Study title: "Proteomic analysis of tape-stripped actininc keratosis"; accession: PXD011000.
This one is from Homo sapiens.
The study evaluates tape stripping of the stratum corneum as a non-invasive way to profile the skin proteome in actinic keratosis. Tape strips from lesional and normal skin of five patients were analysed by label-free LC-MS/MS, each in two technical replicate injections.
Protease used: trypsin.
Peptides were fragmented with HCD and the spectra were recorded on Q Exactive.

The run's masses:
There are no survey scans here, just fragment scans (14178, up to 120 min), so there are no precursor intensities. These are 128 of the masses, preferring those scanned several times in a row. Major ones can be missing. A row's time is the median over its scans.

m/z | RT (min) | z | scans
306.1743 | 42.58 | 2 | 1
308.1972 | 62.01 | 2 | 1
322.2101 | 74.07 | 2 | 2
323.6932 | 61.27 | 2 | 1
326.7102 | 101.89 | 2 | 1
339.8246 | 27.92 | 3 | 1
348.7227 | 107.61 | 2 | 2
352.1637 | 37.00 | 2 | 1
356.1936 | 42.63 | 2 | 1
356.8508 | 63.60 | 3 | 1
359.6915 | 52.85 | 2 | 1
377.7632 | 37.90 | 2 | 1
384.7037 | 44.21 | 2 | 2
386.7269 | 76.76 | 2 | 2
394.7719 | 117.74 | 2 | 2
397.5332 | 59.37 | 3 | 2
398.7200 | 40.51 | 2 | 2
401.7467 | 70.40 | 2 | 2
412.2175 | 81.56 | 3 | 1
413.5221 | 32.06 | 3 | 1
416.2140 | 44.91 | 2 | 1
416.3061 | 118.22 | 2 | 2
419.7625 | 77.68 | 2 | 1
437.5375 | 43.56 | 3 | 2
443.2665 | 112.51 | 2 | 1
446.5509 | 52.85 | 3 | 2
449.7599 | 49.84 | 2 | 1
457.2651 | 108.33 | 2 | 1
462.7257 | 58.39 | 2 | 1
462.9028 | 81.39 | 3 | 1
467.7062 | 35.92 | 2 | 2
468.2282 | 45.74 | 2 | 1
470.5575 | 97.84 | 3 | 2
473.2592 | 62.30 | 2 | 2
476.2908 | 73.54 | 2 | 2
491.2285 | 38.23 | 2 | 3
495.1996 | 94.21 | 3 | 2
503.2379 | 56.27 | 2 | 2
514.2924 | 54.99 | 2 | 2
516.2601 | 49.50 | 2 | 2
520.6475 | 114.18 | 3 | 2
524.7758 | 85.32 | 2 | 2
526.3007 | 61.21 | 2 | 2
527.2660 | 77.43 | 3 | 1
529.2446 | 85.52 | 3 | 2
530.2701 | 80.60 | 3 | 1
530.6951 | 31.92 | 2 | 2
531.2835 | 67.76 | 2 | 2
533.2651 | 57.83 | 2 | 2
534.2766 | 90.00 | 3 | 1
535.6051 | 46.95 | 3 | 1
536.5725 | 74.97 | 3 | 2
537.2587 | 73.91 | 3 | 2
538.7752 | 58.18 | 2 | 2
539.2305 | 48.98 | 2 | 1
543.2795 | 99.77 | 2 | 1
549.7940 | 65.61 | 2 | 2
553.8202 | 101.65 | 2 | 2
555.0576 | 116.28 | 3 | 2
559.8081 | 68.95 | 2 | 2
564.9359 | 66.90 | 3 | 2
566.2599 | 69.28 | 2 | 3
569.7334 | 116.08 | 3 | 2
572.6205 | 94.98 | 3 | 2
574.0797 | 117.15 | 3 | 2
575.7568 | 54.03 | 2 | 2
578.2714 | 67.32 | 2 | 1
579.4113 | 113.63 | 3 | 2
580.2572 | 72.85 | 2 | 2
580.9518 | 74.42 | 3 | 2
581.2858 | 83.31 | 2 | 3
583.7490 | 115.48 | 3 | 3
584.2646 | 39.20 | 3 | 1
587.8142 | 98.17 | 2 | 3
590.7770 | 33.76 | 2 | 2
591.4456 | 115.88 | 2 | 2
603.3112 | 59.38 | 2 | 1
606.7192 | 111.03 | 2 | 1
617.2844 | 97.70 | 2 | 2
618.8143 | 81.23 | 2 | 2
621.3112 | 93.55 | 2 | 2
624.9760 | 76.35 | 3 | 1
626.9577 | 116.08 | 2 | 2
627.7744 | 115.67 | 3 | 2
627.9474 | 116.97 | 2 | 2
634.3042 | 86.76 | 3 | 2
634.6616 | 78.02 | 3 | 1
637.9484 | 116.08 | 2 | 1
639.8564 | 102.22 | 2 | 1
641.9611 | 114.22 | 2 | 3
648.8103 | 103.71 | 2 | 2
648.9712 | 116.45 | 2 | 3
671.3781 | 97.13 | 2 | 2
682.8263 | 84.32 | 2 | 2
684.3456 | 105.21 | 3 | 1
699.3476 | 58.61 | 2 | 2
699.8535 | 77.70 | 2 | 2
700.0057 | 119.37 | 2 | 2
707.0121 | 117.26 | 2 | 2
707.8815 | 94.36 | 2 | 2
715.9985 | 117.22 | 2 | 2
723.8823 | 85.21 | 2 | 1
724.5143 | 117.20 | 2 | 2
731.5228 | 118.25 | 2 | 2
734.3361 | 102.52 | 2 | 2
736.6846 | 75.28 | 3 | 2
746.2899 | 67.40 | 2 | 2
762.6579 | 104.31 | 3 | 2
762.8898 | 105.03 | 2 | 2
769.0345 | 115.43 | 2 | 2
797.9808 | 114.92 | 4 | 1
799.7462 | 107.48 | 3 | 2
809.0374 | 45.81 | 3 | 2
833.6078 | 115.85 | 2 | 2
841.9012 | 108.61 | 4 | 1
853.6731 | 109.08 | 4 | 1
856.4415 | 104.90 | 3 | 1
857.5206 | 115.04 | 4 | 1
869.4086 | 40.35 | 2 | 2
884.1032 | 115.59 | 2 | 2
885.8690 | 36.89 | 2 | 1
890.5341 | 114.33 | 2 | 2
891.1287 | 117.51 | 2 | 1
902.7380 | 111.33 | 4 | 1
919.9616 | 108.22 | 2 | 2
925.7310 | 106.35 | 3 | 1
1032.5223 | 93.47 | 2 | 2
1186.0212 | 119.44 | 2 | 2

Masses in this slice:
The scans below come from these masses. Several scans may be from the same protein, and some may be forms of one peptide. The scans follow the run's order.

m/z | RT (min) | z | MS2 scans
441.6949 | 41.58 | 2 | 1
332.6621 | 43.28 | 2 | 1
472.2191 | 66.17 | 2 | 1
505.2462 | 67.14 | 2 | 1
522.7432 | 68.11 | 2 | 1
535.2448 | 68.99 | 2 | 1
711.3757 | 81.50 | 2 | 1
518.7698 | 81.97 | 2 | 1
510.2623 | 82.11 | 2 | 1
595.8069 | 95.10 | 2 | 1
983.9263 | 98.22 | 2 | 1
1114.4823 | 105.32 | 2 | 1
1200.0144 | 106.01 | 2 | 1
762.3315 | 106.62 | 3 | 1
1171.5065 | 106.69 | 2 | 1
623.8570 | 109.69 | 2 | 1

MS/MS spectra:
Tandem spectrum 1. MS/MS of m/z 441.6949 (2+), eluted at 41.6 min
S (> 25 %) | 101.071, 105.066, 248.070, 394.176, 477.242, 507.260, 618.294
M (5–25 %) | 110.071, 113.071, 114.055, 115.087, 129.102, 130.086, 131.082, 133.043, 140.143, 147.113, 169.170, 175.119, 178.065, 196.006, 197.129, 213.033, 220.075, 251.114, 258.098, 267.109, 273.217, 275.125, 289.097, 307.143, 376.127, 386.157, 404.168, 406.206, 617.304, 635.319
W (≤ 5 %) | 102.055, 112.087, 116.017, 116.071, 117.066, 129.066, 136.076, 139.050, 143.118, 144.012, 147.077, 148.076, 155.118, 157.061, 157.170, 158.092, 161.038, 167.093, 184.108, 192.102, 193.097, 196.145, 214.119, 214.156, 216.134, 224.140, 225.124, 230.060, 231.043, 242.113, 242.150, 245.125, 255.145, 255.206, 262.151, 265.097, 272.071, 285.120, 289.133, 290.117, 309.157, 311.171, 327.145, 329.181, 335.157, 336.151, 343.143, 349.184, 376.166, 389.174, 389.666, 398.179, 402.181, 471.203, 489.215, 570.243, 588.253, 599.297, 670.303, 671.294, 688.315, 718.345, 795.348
Identified fragments:
147.113	y1 +K
307.143	y2 +C[+57.0215]
394.176	y3 +S
507.260	y4 +I
635.319	y5 +Q
795.348	y6 +C[+57.0215]
398.179	y6++
248.070	b2 +SC[+57.0215]
376.127	b3 +Q
489.215	b4 +I
129.102	y1-H2O
130.086	y1-NH3
289.133	y2-H2O
290.117	y2-NH3
376.166	y3-H2O
245.125	y4-H2O++
617.304	y5-H2O
618.294	y5-NH3
309.157	y5-H2O++
389.174	y6-H2O++
389.666	y6-NH3++
230.060	b2-H2O
471.203	b4-H2O
220.075	a2
311.171	QIS-H2O internal
329.181	QIS internal
402.181	C[+57.0215]QI internal
101.071	imm. Q
133.043	imm. C(cam)
Top hit: SC[+57.0215]QISC[+57.0215]K (confidence 0.99)

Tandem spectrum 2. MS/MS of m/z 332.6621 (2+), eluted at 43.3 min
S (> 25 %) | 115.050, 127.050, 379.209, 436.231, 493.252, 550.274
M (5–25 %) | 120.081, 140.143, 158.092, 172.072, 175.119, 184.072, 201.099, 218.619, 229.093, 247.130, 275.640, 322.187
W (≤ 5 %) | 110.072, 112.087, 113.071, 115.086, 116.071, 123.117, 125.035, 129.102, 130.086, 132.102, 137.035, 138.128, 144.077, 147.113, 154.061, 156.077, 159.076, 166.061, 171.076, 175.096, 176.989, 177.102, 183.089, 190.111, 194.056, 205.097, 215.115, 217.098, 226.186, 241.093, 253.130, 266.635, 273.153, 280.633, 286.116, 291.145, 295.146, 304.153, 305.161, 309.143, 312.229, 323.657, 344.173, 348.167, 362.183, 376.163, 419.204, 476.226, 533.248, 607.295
Identified fragments:
175.119	y1 +R
322.187	y2 +F
379.209	y3 +G
436.231	y4 +G
218.619	y4++
493.252	y5 +G
247.130	y5++
550.274	y6 +G
275.640	y6++
607.295	y7 +G
304.153	y7++
115.050	b2 +GG
172.072	b3 +G
229.093	b4 +G
286.116	b5 +G
158.092	y1-NH3
305.161	y2-NH3
362.183	y3-NH3
419.204	y4-NH3
476.226	y5-NH3
533.248	y6-NH3
154.061	b3-H2O
144.077	a3
201.099	a4
323.657	parent-H2O++
177.102	GF-CO internal
205.097	GF internal
112.087	imm. R-NH3
120.081	imm. F
Top hit: GGGGGGFR (confidence 0.99)

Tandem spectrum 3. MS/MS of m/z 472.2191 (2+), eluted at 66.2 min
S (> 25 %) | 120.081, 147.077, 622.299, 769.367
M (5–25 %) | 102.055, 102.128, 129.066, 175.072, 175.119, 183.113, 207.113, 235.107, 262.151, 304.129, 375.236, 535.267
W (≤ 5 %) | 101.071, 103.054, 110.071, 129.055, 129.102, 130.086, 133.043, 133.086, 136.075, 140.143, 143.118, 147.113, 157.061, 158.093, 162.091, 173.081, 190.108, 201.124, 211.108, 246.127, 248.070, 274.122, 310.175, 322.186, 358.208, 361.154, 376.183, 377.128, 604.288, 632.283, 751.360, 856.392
Identified fragments:
175.119	y1 +R
262.151	y2 +S
375.236	y3 +L
535.267	y4 +C[+57.0215]
622.299	y5 +S
769.367	y6 +F
856.392	y7 +S
175.072	b2 +SS
158.093	y1-NH3
358.208	y3-NH3
604.288	y5-H2O
751.360	y6-H2O
376.183	y6-H2O++
157.061	b2-H2O
304.129	b3-H2O
147.077	a2
183.113	LS-H2O internal
201.124	LS internal
207.113	SF-CO internal
235.107	SF internal
246.127	C[+57.0215]L-CO internal
248.070	SC[+57.0215] internal
274.122	C[+57.0215]L internal
361.154	SC[+57.0215]L internal
120.081	imm. F
133.043	imm. C(cam)
Top hit: SSFSC[+57.0215]LSR (confidence 0.99)

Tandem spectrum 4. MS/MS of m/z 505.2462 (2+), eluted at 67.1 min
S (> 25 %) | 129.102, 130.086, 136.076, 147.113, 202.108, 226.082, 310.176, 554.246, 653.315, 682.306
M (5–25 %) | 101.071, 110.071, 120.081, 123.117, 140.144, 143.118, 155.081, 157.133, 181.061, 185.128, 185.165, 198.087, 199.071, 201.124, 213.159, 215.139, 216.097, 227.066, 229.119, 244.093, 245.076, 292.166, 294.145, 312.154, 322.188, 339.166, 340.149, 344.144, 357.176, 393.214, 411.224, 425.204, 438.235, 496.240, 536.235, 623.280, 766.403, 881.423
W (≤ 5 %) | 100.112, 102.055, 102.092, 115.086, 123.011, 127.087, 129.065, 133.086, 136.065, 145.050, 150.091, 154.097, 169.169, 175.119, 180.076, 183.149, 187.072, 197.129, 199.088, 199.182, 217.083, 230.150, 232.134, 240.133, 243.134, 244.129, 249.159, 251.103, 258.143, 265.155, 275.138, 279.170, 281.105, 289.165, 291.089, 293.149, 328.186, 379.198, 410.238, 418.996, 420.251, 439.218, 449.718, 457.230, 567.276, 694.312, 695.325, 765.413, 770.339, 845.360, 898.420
Identified fragments:
147.113	y1 +K
310.176	y2 +Y
425.204	y3 +D
554.246	y4 +E
653.315	y5 +V
766.403	y6 +L
881.423	y7 +D
244.093	b2 +QD
357.176	b3 +L
129.102	y1-H2O
130.086	y1-NH3
292.166	y2-H2O
293.149	y2-NH3
536.235	y4-H2O
226.082	b2-H2O
227.066	b2-NH3
339.166	b3-H2O
340.149	b3-NH3
438.235	b4-H2O
439.218	b4-NH3
567.276	b5-H2O
682.306	b6-H2O
101.071	a1
216.097	a2
496.240	parent-H2O++
185.165	LV-CO internal
201.124	DL-CO internal
213.159	LV internal
217.083	ED-CO internal
229.119	DL internal
245.076	ED internal
328.186	DLV internal
344.144	VED internal
457.230	DLVE internal
102.055	imm. E
136.076	imm. Y
Top hit: QDLVEDYK (confidence 0.99)

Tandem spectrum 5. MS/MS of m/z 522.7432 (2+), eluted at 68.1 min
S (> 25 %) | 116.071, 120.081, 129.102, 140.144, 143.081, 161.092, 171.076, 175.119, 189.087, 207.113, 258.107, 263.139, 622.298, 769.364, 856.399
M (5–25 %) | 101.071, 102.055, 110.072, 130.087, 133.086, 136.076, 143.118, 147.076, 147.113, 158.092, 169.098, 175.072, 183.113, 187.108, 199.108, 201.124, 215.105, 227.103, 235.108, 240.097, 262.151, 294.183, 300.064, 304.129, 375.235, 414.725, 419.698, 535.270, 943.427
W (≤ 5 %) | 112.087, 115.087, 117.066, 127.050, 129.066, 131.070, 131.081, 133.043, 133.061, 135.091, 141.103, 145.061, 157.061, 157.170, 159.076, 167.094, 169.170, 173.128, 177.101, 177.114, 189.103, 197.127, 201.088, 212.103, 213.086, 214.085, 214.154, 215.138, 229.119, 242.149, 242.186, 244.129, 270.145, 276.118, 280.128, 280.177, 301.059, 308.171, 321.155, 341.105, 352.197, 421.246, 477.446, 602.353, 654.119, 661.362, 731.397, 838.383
Compared with scan 3, the neutral mass is about 101.05 Da heavier. The peaks in common include that scan's y1, y2, y3, y4, y5, y6 and y7. Moved by the same mass: scan 3's b2 to 276.118 (b3 here).
Identified fragments:
175.119	y1 +R
262.151	y2 +S
375.235	y3 +L
535.270	y4 +C[+57.0215]
622.298	y5 +S
769.364	y6 +F
856.399	y7 +S
943.427	y8 +S
189.087	b2 +TS
276.118	b3 +S
158.092	y1-NH3
838.383	y7-H2O
419.698	y7-H2O++
171.076	b2-H2O
258.107	b3-H2O
161.092	a2
147.076	SS-CO internal
157.061	SS-H2O internal
173.128	LS-CO internal
175.072	SS internal
183.113	LS-H2O internal
201.124	LS internal
207.113	SF-CO internal
235.108	SF internal
112.087	imm. R-NH3
120.081	imm. F
133.043	imm. C(cam)
Top hit: TSSFSC[+57.0215]LSR (confidence 0.99)

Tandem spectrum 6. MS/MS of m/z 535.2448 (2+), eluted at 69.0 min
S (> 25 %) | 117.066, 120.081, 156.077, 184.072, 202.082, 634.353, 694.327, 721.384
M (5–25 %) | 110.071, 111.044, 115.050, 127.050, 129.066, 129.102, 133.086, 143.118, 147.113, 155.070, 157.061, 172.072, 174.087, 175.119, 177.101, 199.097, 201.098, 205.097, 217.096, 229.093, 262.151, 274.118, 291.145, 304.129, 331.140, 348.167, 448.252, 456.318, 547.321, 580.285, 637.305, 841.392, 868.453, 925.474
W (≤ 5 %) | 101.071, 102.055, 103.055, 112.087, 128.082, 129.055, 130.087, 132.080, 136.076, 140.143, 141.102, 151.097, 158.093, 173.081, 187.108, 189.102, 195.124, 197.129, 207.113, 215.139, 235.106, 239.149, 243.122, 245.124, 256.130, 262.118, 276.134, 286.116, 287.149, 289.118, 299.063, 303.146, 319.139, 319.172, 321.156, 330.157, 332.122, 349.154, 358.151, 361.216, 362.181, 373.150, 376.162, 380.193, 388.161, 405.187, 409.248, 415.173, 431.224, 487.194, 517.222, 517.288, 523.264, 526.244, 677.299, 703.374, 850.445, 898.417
Identified fragments:
175.119	y1 +R
262.151	y2 +S
319.172	y3 +G
523.264	y5 +GF
580.285	y6 +G
637.305	y7 +G
694.327	y8 +G
841.392	y9 +F
898.417	y10 +G
115.050	b2 +GG
172.072	b3 +G
229.093	b4 +G
376.162	b5 +F
158.093	y1-NH3
245.124	y2-NH3
677.299	y8-NH3
358.151	b5-H2O
415.173	b6-H2O
201.098	a4
348.167	a5
526.244	parent-H2O++
262.118	GGF internal
319.139	GGGF internal
349.154	GFGS internal
112.087	imm. R-NH3
120.081	imm. F
Top hit: GGGGFGGGGFGSR (confidence 0.99)

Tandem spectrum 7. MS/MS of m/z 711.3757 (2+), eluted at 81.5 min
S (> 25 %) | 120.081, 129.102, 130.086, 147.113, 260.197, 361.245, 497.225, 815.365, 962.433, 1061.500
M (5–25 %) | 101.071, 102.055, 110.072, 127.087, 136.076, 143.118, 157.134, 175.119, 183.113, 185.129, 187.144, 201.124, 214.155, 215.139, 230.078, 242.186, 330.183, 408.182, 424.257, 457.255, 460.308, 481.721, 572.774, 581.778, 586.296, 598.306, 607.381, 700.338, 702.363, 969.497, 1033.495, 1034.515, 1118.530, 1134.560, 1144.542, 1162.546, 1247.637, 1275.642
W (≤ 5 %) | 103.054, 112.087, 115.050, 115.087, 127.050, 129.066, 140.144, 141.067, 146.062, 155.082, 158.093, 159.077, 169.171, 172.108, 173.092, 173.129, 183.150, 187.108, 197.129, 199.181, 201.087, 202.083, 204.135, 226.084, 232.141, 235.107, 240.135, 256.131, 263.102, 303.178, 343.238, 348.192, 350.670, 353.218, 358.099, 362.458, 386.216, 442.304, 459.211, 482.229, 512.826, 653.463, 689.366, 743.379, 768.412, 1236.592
Identified fragments: none made
Top hit: unassigned

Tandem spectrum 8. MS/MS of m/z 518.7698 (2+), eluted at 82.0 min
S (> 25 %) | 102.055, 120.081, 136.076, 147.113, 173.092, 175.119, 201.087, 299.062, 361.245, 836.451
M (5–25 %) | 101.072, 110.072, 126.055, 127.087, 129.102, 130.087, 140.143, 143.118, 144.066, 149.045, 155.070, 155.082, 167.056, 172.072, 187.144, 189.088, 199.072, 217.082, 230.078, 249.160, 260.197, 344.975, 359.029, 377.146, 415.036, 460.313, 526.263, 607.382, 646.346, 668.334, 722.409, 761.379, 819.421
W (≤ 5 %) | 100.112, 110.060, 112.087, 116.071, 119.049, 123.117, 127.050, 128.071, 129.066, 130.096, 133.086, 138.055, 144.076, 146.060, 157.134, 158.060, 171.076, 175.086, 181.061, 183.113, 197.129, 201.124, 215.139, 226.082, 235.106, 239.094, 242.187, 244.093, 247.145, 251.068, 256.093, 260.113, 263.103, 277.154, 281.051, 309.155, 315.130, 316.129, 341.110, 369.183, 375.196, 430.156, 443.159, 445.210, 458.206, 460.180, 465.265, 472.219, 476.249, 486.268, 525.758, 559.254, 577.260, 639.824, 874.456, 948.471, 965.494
Identified fragments:
147.113	y1 +K
260.197	y2 +L
361.245	y3 +T
460.313	y4 +V
607.382	y5 +F
722.409	y6 +D
836.451	y7 +N
965.494	y8 +E
201.087	b2 +AE
315.130	b3 +N
430.156	b4 +D
129.102	y1-H2O
130.087	y1-NH3
242.187	y2-H2O
819.421	y7-NH3
948.471	y8-NH3
173.092	a2
377.146	NDF internal
102.055	imm. E
120.081	imm. F
Top hit: AENDFVTLK (confidence 0.99)

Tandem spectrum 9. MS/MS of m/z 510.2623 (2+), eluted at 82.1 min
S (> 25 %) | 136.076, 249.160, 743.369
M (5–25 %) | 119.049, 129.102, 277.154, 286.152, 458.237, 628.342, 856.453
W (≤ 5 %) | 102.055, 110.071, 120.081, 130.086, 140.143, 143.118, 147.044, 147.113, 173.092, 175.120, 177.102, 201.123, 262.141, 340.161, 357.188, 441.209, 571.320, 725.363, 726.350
Identified fragments:
175.120	y1 +R
286.152	y2 +E[-18.0106]
357.188	y3 +A
458.237	y4 +T
571.320	y5 +L
628.342	y6 +G
743.369	y7 +D
856.453	y8 +L
277.154	b2 +YL
340.161	y3-NH3
441.209	y4-NH3
725.363	y7-H2O
249.160	a2
173.092	TA internal
136.076	imm. Y
Top hit: YLDGLTAE[-18.0106]R (confidence 0.90)

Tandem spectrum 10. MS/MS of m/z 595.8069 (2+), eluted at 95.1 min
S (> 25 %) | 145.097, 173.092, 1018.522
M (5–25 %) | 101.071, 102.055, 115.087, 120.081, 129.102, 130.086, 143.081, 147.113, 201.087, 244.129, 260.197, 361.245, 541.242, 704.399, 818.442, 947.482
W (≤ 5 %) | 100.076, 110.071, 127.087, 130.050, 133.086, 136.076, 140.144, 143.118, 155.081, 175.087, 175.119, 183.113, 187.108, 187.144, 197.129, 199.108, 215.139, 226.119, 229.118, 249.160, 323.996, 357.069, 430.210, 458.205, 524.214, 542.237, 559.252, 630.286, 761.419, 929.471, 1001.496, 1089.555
Relative to scan 8, the neutral mass is about 154.07 Da heavier. Shared peaks include scan 8's y1, y2 and y3.
Identified fragments:
147.113	y1 +K
260.197	y2 +L
361.245	y3 +T
704.399	y6 +D[-18.0106]FV
818.442	y7 +N
947.482	y8 +E
1018.522	y9 +A
1089.555	y10 +A
173.092	b2 +TA
244.129	b3 +A
129.102	y1-H2O
130.086	y1-NH3
929.471	y8-H2O
1001.496	y9-NH3
155.081	b2-H2O
226.119	b3-H2O
145.097	a2
115.087	AA-CO internal
143.081	AA internal
187.144	TL-CO internal
197.129	TL-H2O internal
201.087	AE internal
215.139	TL internal
458.205	ND[-18.0106]FV internal
102.055	imm. E
120.081	imm. F
Top hit: TAAEND[-18.0106]FVTLK (confidence 0.85)

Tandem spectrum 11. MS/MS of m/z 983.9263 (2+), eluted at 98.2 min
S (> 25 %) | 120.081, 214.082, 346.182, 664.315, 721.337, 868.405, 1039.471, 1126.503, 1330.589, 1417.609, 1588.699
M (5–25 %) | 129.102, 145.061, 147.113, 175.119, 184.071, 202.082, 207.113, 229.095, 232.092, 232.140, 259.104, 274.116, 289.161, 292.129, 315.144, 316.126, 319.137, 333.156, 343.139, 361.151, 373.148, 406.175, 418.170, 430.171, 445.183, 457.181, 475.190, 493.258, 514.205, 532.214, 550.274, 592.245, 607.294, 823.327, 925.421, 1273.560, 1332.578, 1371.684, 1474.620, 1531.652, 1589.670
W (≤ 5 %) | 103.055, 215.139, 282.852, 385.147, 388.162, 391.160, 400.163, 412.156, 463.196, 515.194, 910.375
Identified fragments:
175.119	y1 +R
232.140	y2 +G
289.161	y3 +G
346.182	y4 +G
493.258	y5 +F
550.274	y6 +G
607.294	y7 +G
664.315	y8 +G
721.337	y9 +G
868.405	y10 +F
925.421	y11 +G
1039.471	y13 +GG
1126.503	y14 +S
1273.560	y15 +F
1330.589	y16 +G
1417.609	y17 +S
1531.652	y19 +GG
1588.699	y20 +G
145.061	b2 +GS
232.092	b3 +S
214.082	b3-H2O
361.151	b4-H2O
418.170	b5-H2O
475.190	b6-H2O
532.214	b7-H2O
823.327	b10-H2O
910.375	b11-H2O
184.071	GGS-H2O internal
202.082	GGS internal
229.095	GGGG internal
259.104	GGGS internal
274.116	SFG-H2O internal
292.129	SFG internal
319.137	FGGG internal
120.081	imm. F
Top hit: GSSFGGGSGFSGGGFGGGGFGGGR (confidence 0.99)

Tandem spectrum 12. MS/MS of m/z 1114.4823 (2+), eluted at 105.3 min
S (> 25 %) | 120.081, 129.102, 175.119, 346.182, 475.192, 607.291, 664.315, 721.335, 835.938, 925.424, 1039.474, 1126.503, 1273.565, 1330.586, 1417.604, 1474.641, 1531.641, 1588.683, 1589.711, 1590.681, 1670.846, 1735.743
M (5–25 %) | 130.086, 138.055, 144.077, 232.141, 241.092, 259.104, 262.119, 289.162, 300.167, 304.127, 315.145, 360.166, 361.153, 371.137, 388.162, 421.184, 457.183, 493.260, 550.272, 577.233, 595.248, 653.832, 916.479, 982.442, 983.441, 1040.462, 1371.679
Compared with scan 11, the neutral mass is about 261.11 Da heavier. Shared peaks include scan 11's y11, y13, y14, y15, y16, y17, y19 and y20.
Identified fragments:
175.119	y1 +R
232.141	y2 +G
289.162	y3 +G
346.182	y4 +G
493.260	y5 +F
550.272	y6 +G
607.291	y7 +G
664.315	y8 +G
721.335	y9 +G
925.424	y11 +GF
982.442	y12 +G
1039.474	y13 +G
1126.503	y14 +S
1273.565	y15 +F
1330.586	y16 +G
1417.604	y17 +S
1474.641	y18 +G
1531.641	y19 +G
1588.683	y20 +G
262.119	b3 +FGG
1735.743	b22
388.162	b5-H2O
475.192	b6-H2O
259.104	GGGS internal
120.081	imm. F
983.441	y12 13C
Top hit: FGGGSSFGGGSGFSGGGFGGGGFGGGR (confidence 0.99)

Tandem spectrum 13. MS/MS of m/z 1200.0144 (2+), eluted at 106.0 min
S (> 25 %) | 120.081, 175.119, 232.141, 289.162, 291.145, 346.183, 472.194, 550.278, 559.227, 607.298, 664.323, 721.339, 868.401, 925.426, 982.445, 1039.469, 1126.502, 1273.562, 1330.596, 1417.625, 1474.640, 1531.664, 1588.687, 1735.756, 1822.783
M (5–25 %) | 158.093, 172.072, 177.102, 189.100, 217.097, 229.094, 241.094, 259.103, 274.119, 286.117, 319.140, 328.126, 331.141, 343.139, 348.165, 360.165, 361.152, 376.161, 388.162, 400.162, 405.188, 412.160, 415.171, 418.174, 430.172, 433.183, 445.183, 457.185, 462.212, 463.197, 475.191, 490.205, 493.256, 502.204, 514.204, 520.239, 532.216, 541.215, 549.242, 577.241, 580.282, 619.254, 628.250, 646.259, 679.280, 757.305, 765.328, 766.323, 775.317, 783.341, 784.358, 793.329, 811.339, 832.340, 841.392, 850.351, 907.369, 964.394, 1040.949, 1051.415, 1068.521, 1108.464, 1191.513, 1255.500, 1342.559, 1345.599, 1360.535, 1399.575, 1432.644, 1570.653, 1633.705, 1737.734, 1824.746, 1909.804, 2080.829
Against scan 12, this peptide measures about 171.06 Da heavier. The peaks in common include that scan's y13, y14, y15, y16, y17, y18, y19 and y20. Moved by the same mass: that scan's b3 to 433.183 (b6 here).
Identified fragments:
175.119	y1 +R
232.141	y2 +G
289.162	y3 +G
346.183	y4 +G
493.256	y5 +F
550.278	y6 +G
607.298	y7 +G
664.323	y8 +G
721.339	y9 +G
868.401	y10 +F
925.426	y11 +G
982.445	y12 +G
1039.469	y13 +G
1126.502	y14 +S
1273.562	y15 +F
1330.596	y16 +G
1417.625	y17 +S
1474.640	y18 +G
1531.664	y19 +G
1588.687	y20 +G
1735.756	y21 +F
1822.783	y22 +S
1909.804	y23 +S
1040.949	y26++ +GGG
172.072	b3 +GGG
319.140	b4 +F
376.161	b5 +G
433.183	b6 +G
490.205	b7 +G
577.241	b8 +S
811.339	b10 +SF
1360.535	b17
158.093	y1-NH3
415.171	b6-H2O
472.194	b7-H2O
559.227	b8-H2O
646.259	b9-H2O
793.329	b10-H2O
850.351	b11-H2O
907.369	b12-H2O
964.394	b13-H2O
1051.415	b14-H2O
1255.500	b16-H2O
1342.559	b17-H2O
1399.575	b18-H2O
291.145	a4
348.165	a5
405.188	a6
462.212	a7
549.242	a8
783.341	a10
1191.513	parent-NH3++
229.094	GGGG internal
259.103	GGGS internal
120.081	imm. F
Top hit: GGGFGGGSSFGGGSGFSGGGFGGGGFGGGR (confidence 0.99)

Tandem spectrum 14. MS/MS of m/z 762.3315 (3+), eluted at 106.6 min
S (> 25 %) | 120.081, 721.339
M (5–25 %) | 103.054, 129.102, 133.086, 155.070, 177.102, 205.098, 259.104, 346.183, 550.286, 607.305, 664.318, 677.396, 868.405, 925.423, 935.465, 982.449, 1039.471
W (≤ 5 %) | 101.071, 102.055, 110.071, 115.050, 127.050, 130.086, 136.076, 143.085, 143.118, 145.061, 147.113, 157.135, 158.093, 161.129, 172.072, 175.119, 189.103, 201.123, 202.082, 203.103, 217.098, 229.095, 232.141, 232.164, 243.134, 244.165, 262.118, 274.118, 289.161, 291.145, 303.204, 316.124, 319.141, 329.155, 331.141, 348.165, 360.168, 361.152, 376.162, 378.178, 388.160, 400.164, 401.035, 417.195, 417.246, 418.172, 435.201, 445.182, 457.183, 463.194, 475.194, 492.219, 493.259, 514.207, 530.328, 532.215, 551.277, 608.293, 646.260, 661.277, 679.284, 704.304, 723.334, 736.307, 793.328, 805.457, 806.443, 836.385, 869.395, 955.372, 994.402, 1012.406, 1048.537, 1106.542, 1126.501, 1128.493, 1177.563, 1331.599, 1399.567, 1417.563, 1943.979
Relative to scan 12, the neutral mass is about 57.02 Da heavier. Shared peaks include scan 12's y4, y5, y8, y9, y11, y12, y13 and y14. Moved by the same mass: that scan's b3 to 319.141 (b4 here).
Identified fragments:
175.119	y1 +R
232.141	y2 +G
289.161	y3 +G
346.183	y4 +G
493.259	y5 +F
664.318	y8 +GGG
721.339	y9 +G
868.405	y10 +F
925.423	y11 +G
982.449	y12 +G
1039.471	y13 +G
1126.501	y14 +S
205.098	b2 +GF
262.118	b3 +G
319.141	b4 +G
376.162	b5 +G
463.194	b6 +S
1012.406	b13
1417.563	b18
158.093	y1-NH3
329.155	y4-NH3
704.304	y9-NH3
445.182	b6-H2O
532.215	b7-H2O
679.284	b8-H2O
736.307	b9-H2O
793.328	b10-H2O
994.402	b13-H2O
1399.567	b18-H2O
177.102	a2
291.145	a4
348.165	a5
435.201	a6
115.050	GG internal
127.050	GS-H2O internal
145.061	GS internal
172.072	GGG internal
202.082	GGS internal
229.095	GGGG internal
259.104	GGGS internal
120.081	imm. F
Top hit: GFGGGSSFGGGSGFSGGGFGGGGFGGGR (confidence 0.99)

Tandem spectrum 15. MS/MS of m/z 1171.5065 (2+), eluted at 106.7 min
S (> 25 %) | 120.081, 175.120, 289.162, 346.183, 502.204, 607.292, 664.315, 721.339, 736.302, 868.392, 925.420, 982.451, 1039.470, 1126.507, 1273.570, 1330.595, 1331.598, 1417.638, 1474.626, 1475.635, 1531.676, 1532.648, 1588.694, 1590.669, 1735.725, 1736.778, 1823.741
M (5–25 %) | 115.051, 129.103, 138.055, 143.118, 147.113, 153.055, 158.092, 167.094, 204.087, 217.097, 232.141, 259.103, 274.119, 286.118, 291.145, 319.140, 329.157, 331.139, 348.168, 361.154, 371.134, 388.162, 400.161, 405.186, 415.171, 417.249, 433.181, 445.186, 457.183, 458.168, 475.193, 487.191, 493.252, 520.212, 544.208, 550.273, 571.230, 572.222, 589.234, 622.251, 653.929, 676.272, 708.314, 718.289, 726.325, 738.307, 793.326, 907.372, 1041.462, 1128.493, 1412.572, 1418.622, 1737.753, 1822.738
Relative to scan 13, this peptide measures about 57.02 Da lighter. Shared peaks include that scan's y12, y13, y14, y15, y16, y17, y19 and y20. Moved by the same mass: scan 13's b5 to 319.140 (b4 here), b7 to 433.181 (b6 here), b8 to 520.212 (b7 here).
Identified fragments:
175.120	y1 +R
232.141	y2 +G
289.162	y3 +G
346.183	y4 +G
493.252	y5 +F
550.273	y6 +G
607.292	y7 +G
664.315	y8 +G
721.339	y9 +G
868.392	y10 +F
925.420	y11 +G
982.451	y12 +G
1039.470	y13 +G
1126.507	y14 +S
1273.570	y15 +F
1330.595	y16 +G
1417.638	y17 +S
1531.676	y19 +GG
1588.694	y20 +G
115.051	b2 +GG
319.140	b4 +FG
433.181	b6 +GG
520.212	b7 +S
1735.725	b22
158.092	y1-NH3
329.157	y4-NH3
415.171	b6-H2O
502.204	b7-H2O
589.234	b8-H2O
736.302	b9-H2O
793.326	b10-H2O
907.372	b12-H2O
291.145	a4
405.186	a6
259.103	GGGS internal
120.081	imm. F
1331.598	y16 13C
Top hit: GGFGGGSSFGGGSGFSGGGFGGGGFGGGR (confidence 0.99)

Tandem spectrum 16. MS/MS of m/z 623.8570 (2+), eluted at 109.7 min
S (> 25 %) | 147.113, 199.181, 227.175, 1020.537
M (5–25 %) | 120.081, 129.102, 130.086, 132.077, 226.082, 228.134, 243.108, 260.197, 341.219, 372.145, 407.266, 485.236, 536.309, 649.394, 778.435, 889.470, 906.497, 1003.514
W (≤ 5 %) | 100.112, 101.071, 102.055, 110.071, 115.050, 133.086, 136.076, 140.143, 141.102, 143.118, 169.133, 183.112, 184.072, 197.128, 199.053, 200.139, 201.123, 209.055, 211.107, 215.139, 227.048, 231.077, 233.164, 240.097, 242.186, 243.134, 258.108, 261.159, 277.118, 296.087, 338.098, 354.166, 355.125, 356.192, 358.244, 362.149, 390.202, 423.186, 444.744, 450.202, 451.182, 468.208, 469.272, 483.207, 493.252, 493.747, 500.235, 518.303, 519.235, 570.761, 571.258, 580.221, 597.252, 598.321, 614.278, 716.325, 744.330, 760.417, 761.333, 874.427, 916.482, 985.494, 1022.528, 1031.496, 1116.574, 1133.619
Identified fragments:
147.113	y1 +K
260.197	y2 +L
407.266	y3 +F
536.309	y4 +E
649.394	y5 +I
778.435	y6 +E
906.497	y7 +Q
1020.537	y8 +N
1133.619	y9 +L
227.175	b2 +LL
341.219	b3 +N
598.321	b5 +QE
129.102	y1-H2O
130.086	y1-NH3
242.186	y2-H2O
518.303	y4-H2O
889.470	y7-NH3
444.744	y7-H2O++
1003.514	y8-NH3
199.181	a2
200.139	LN-CO internal
215.139	EI-CO internal
228.134	LN internal
233.164	FL-CO internal
240.097	QE-H2O internal
243.108	NQ internal
243.134	EI internal
258.108	QE internal
261.159	FL internal
277.118	EF internal
356.192	LNQ internal
390.202	IEF internal
485.236	LNQE internal
500.235	QEIE internal
101.071	imm. Q
102.055	imm. E
120.081	imm. F
Top hit: LLNQEIEFLK (confidence 0.99)

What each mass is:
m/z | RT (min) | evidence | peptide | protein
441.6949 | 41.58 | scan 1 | SC[+57.0215]QISC[+57.0215]K | KRT2 (or a close relative)
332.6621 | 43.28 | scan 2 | GGGGGGFR | KRT2 (or a close relative)
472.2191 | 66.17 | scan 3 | SSFSC[+57.0215]LSR | KRT2 (or a close relative)
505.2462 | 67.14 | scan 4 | QDLVEDYK | KRT2 (or a close relative)
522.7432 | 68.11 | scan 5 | TSSFSC[+57.0215]LSR | KRT2 (or a close relative)
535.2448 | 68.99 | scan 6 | GGGGFGGGGFGSR | KRT2 (or a close relative)
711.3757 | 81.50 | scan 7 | unassigned | -
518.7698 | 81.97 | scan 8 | AENDFVTLK | KRT2 (or a close relative)
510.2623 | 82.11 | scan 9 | YLDGLTAE[-18.0106]R | KRT2 (or a close relative)
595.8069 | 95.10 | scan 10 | TAAEND[-18.0106]FVTLK | KRT2 (or a close relative)
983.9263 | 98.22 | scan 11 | GSSFGGGSGFSGGGFGGGGFGGGR | KRT2 (or a close relative)
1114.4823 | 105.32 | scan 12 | FGGGSSFGGGSGFSGGGFGGGGFGGGR | KRT2 (or a close relative)
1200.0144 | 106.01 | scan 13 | GGGFGGGSSFGGGSGFSGGGFGGGGFGGGR | KRT2 (or a close relative)
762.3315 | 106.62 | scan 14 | GFGGGSSFGGGSGFSGGGFGGGGFGGGR | KRT2 (or a close relative)
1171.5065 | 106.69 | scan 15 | GGFGGGSSFGGGSGFSGGGFGGGGFGGGR | KRT2 (or a close relative)
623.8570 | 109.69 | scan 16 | LLNQEIEFLK | KRT2 (or a close relative)

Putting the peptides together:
- Scans 1, 2, 3, 4, 5, 6, 8, 9, 10, 11, 12, 13, 14, 15 and 16: 15 peptides of Keratin, type II cytoskeletal 2 epidermal (KRT2, P35908). These scans cover residues 2-8, 13-20, 37-45, 49-61, 93-122, 239-247, 258-265, 276-286 and 305-314 of its 639 residues. 2 of the peptides could also come from a close relative.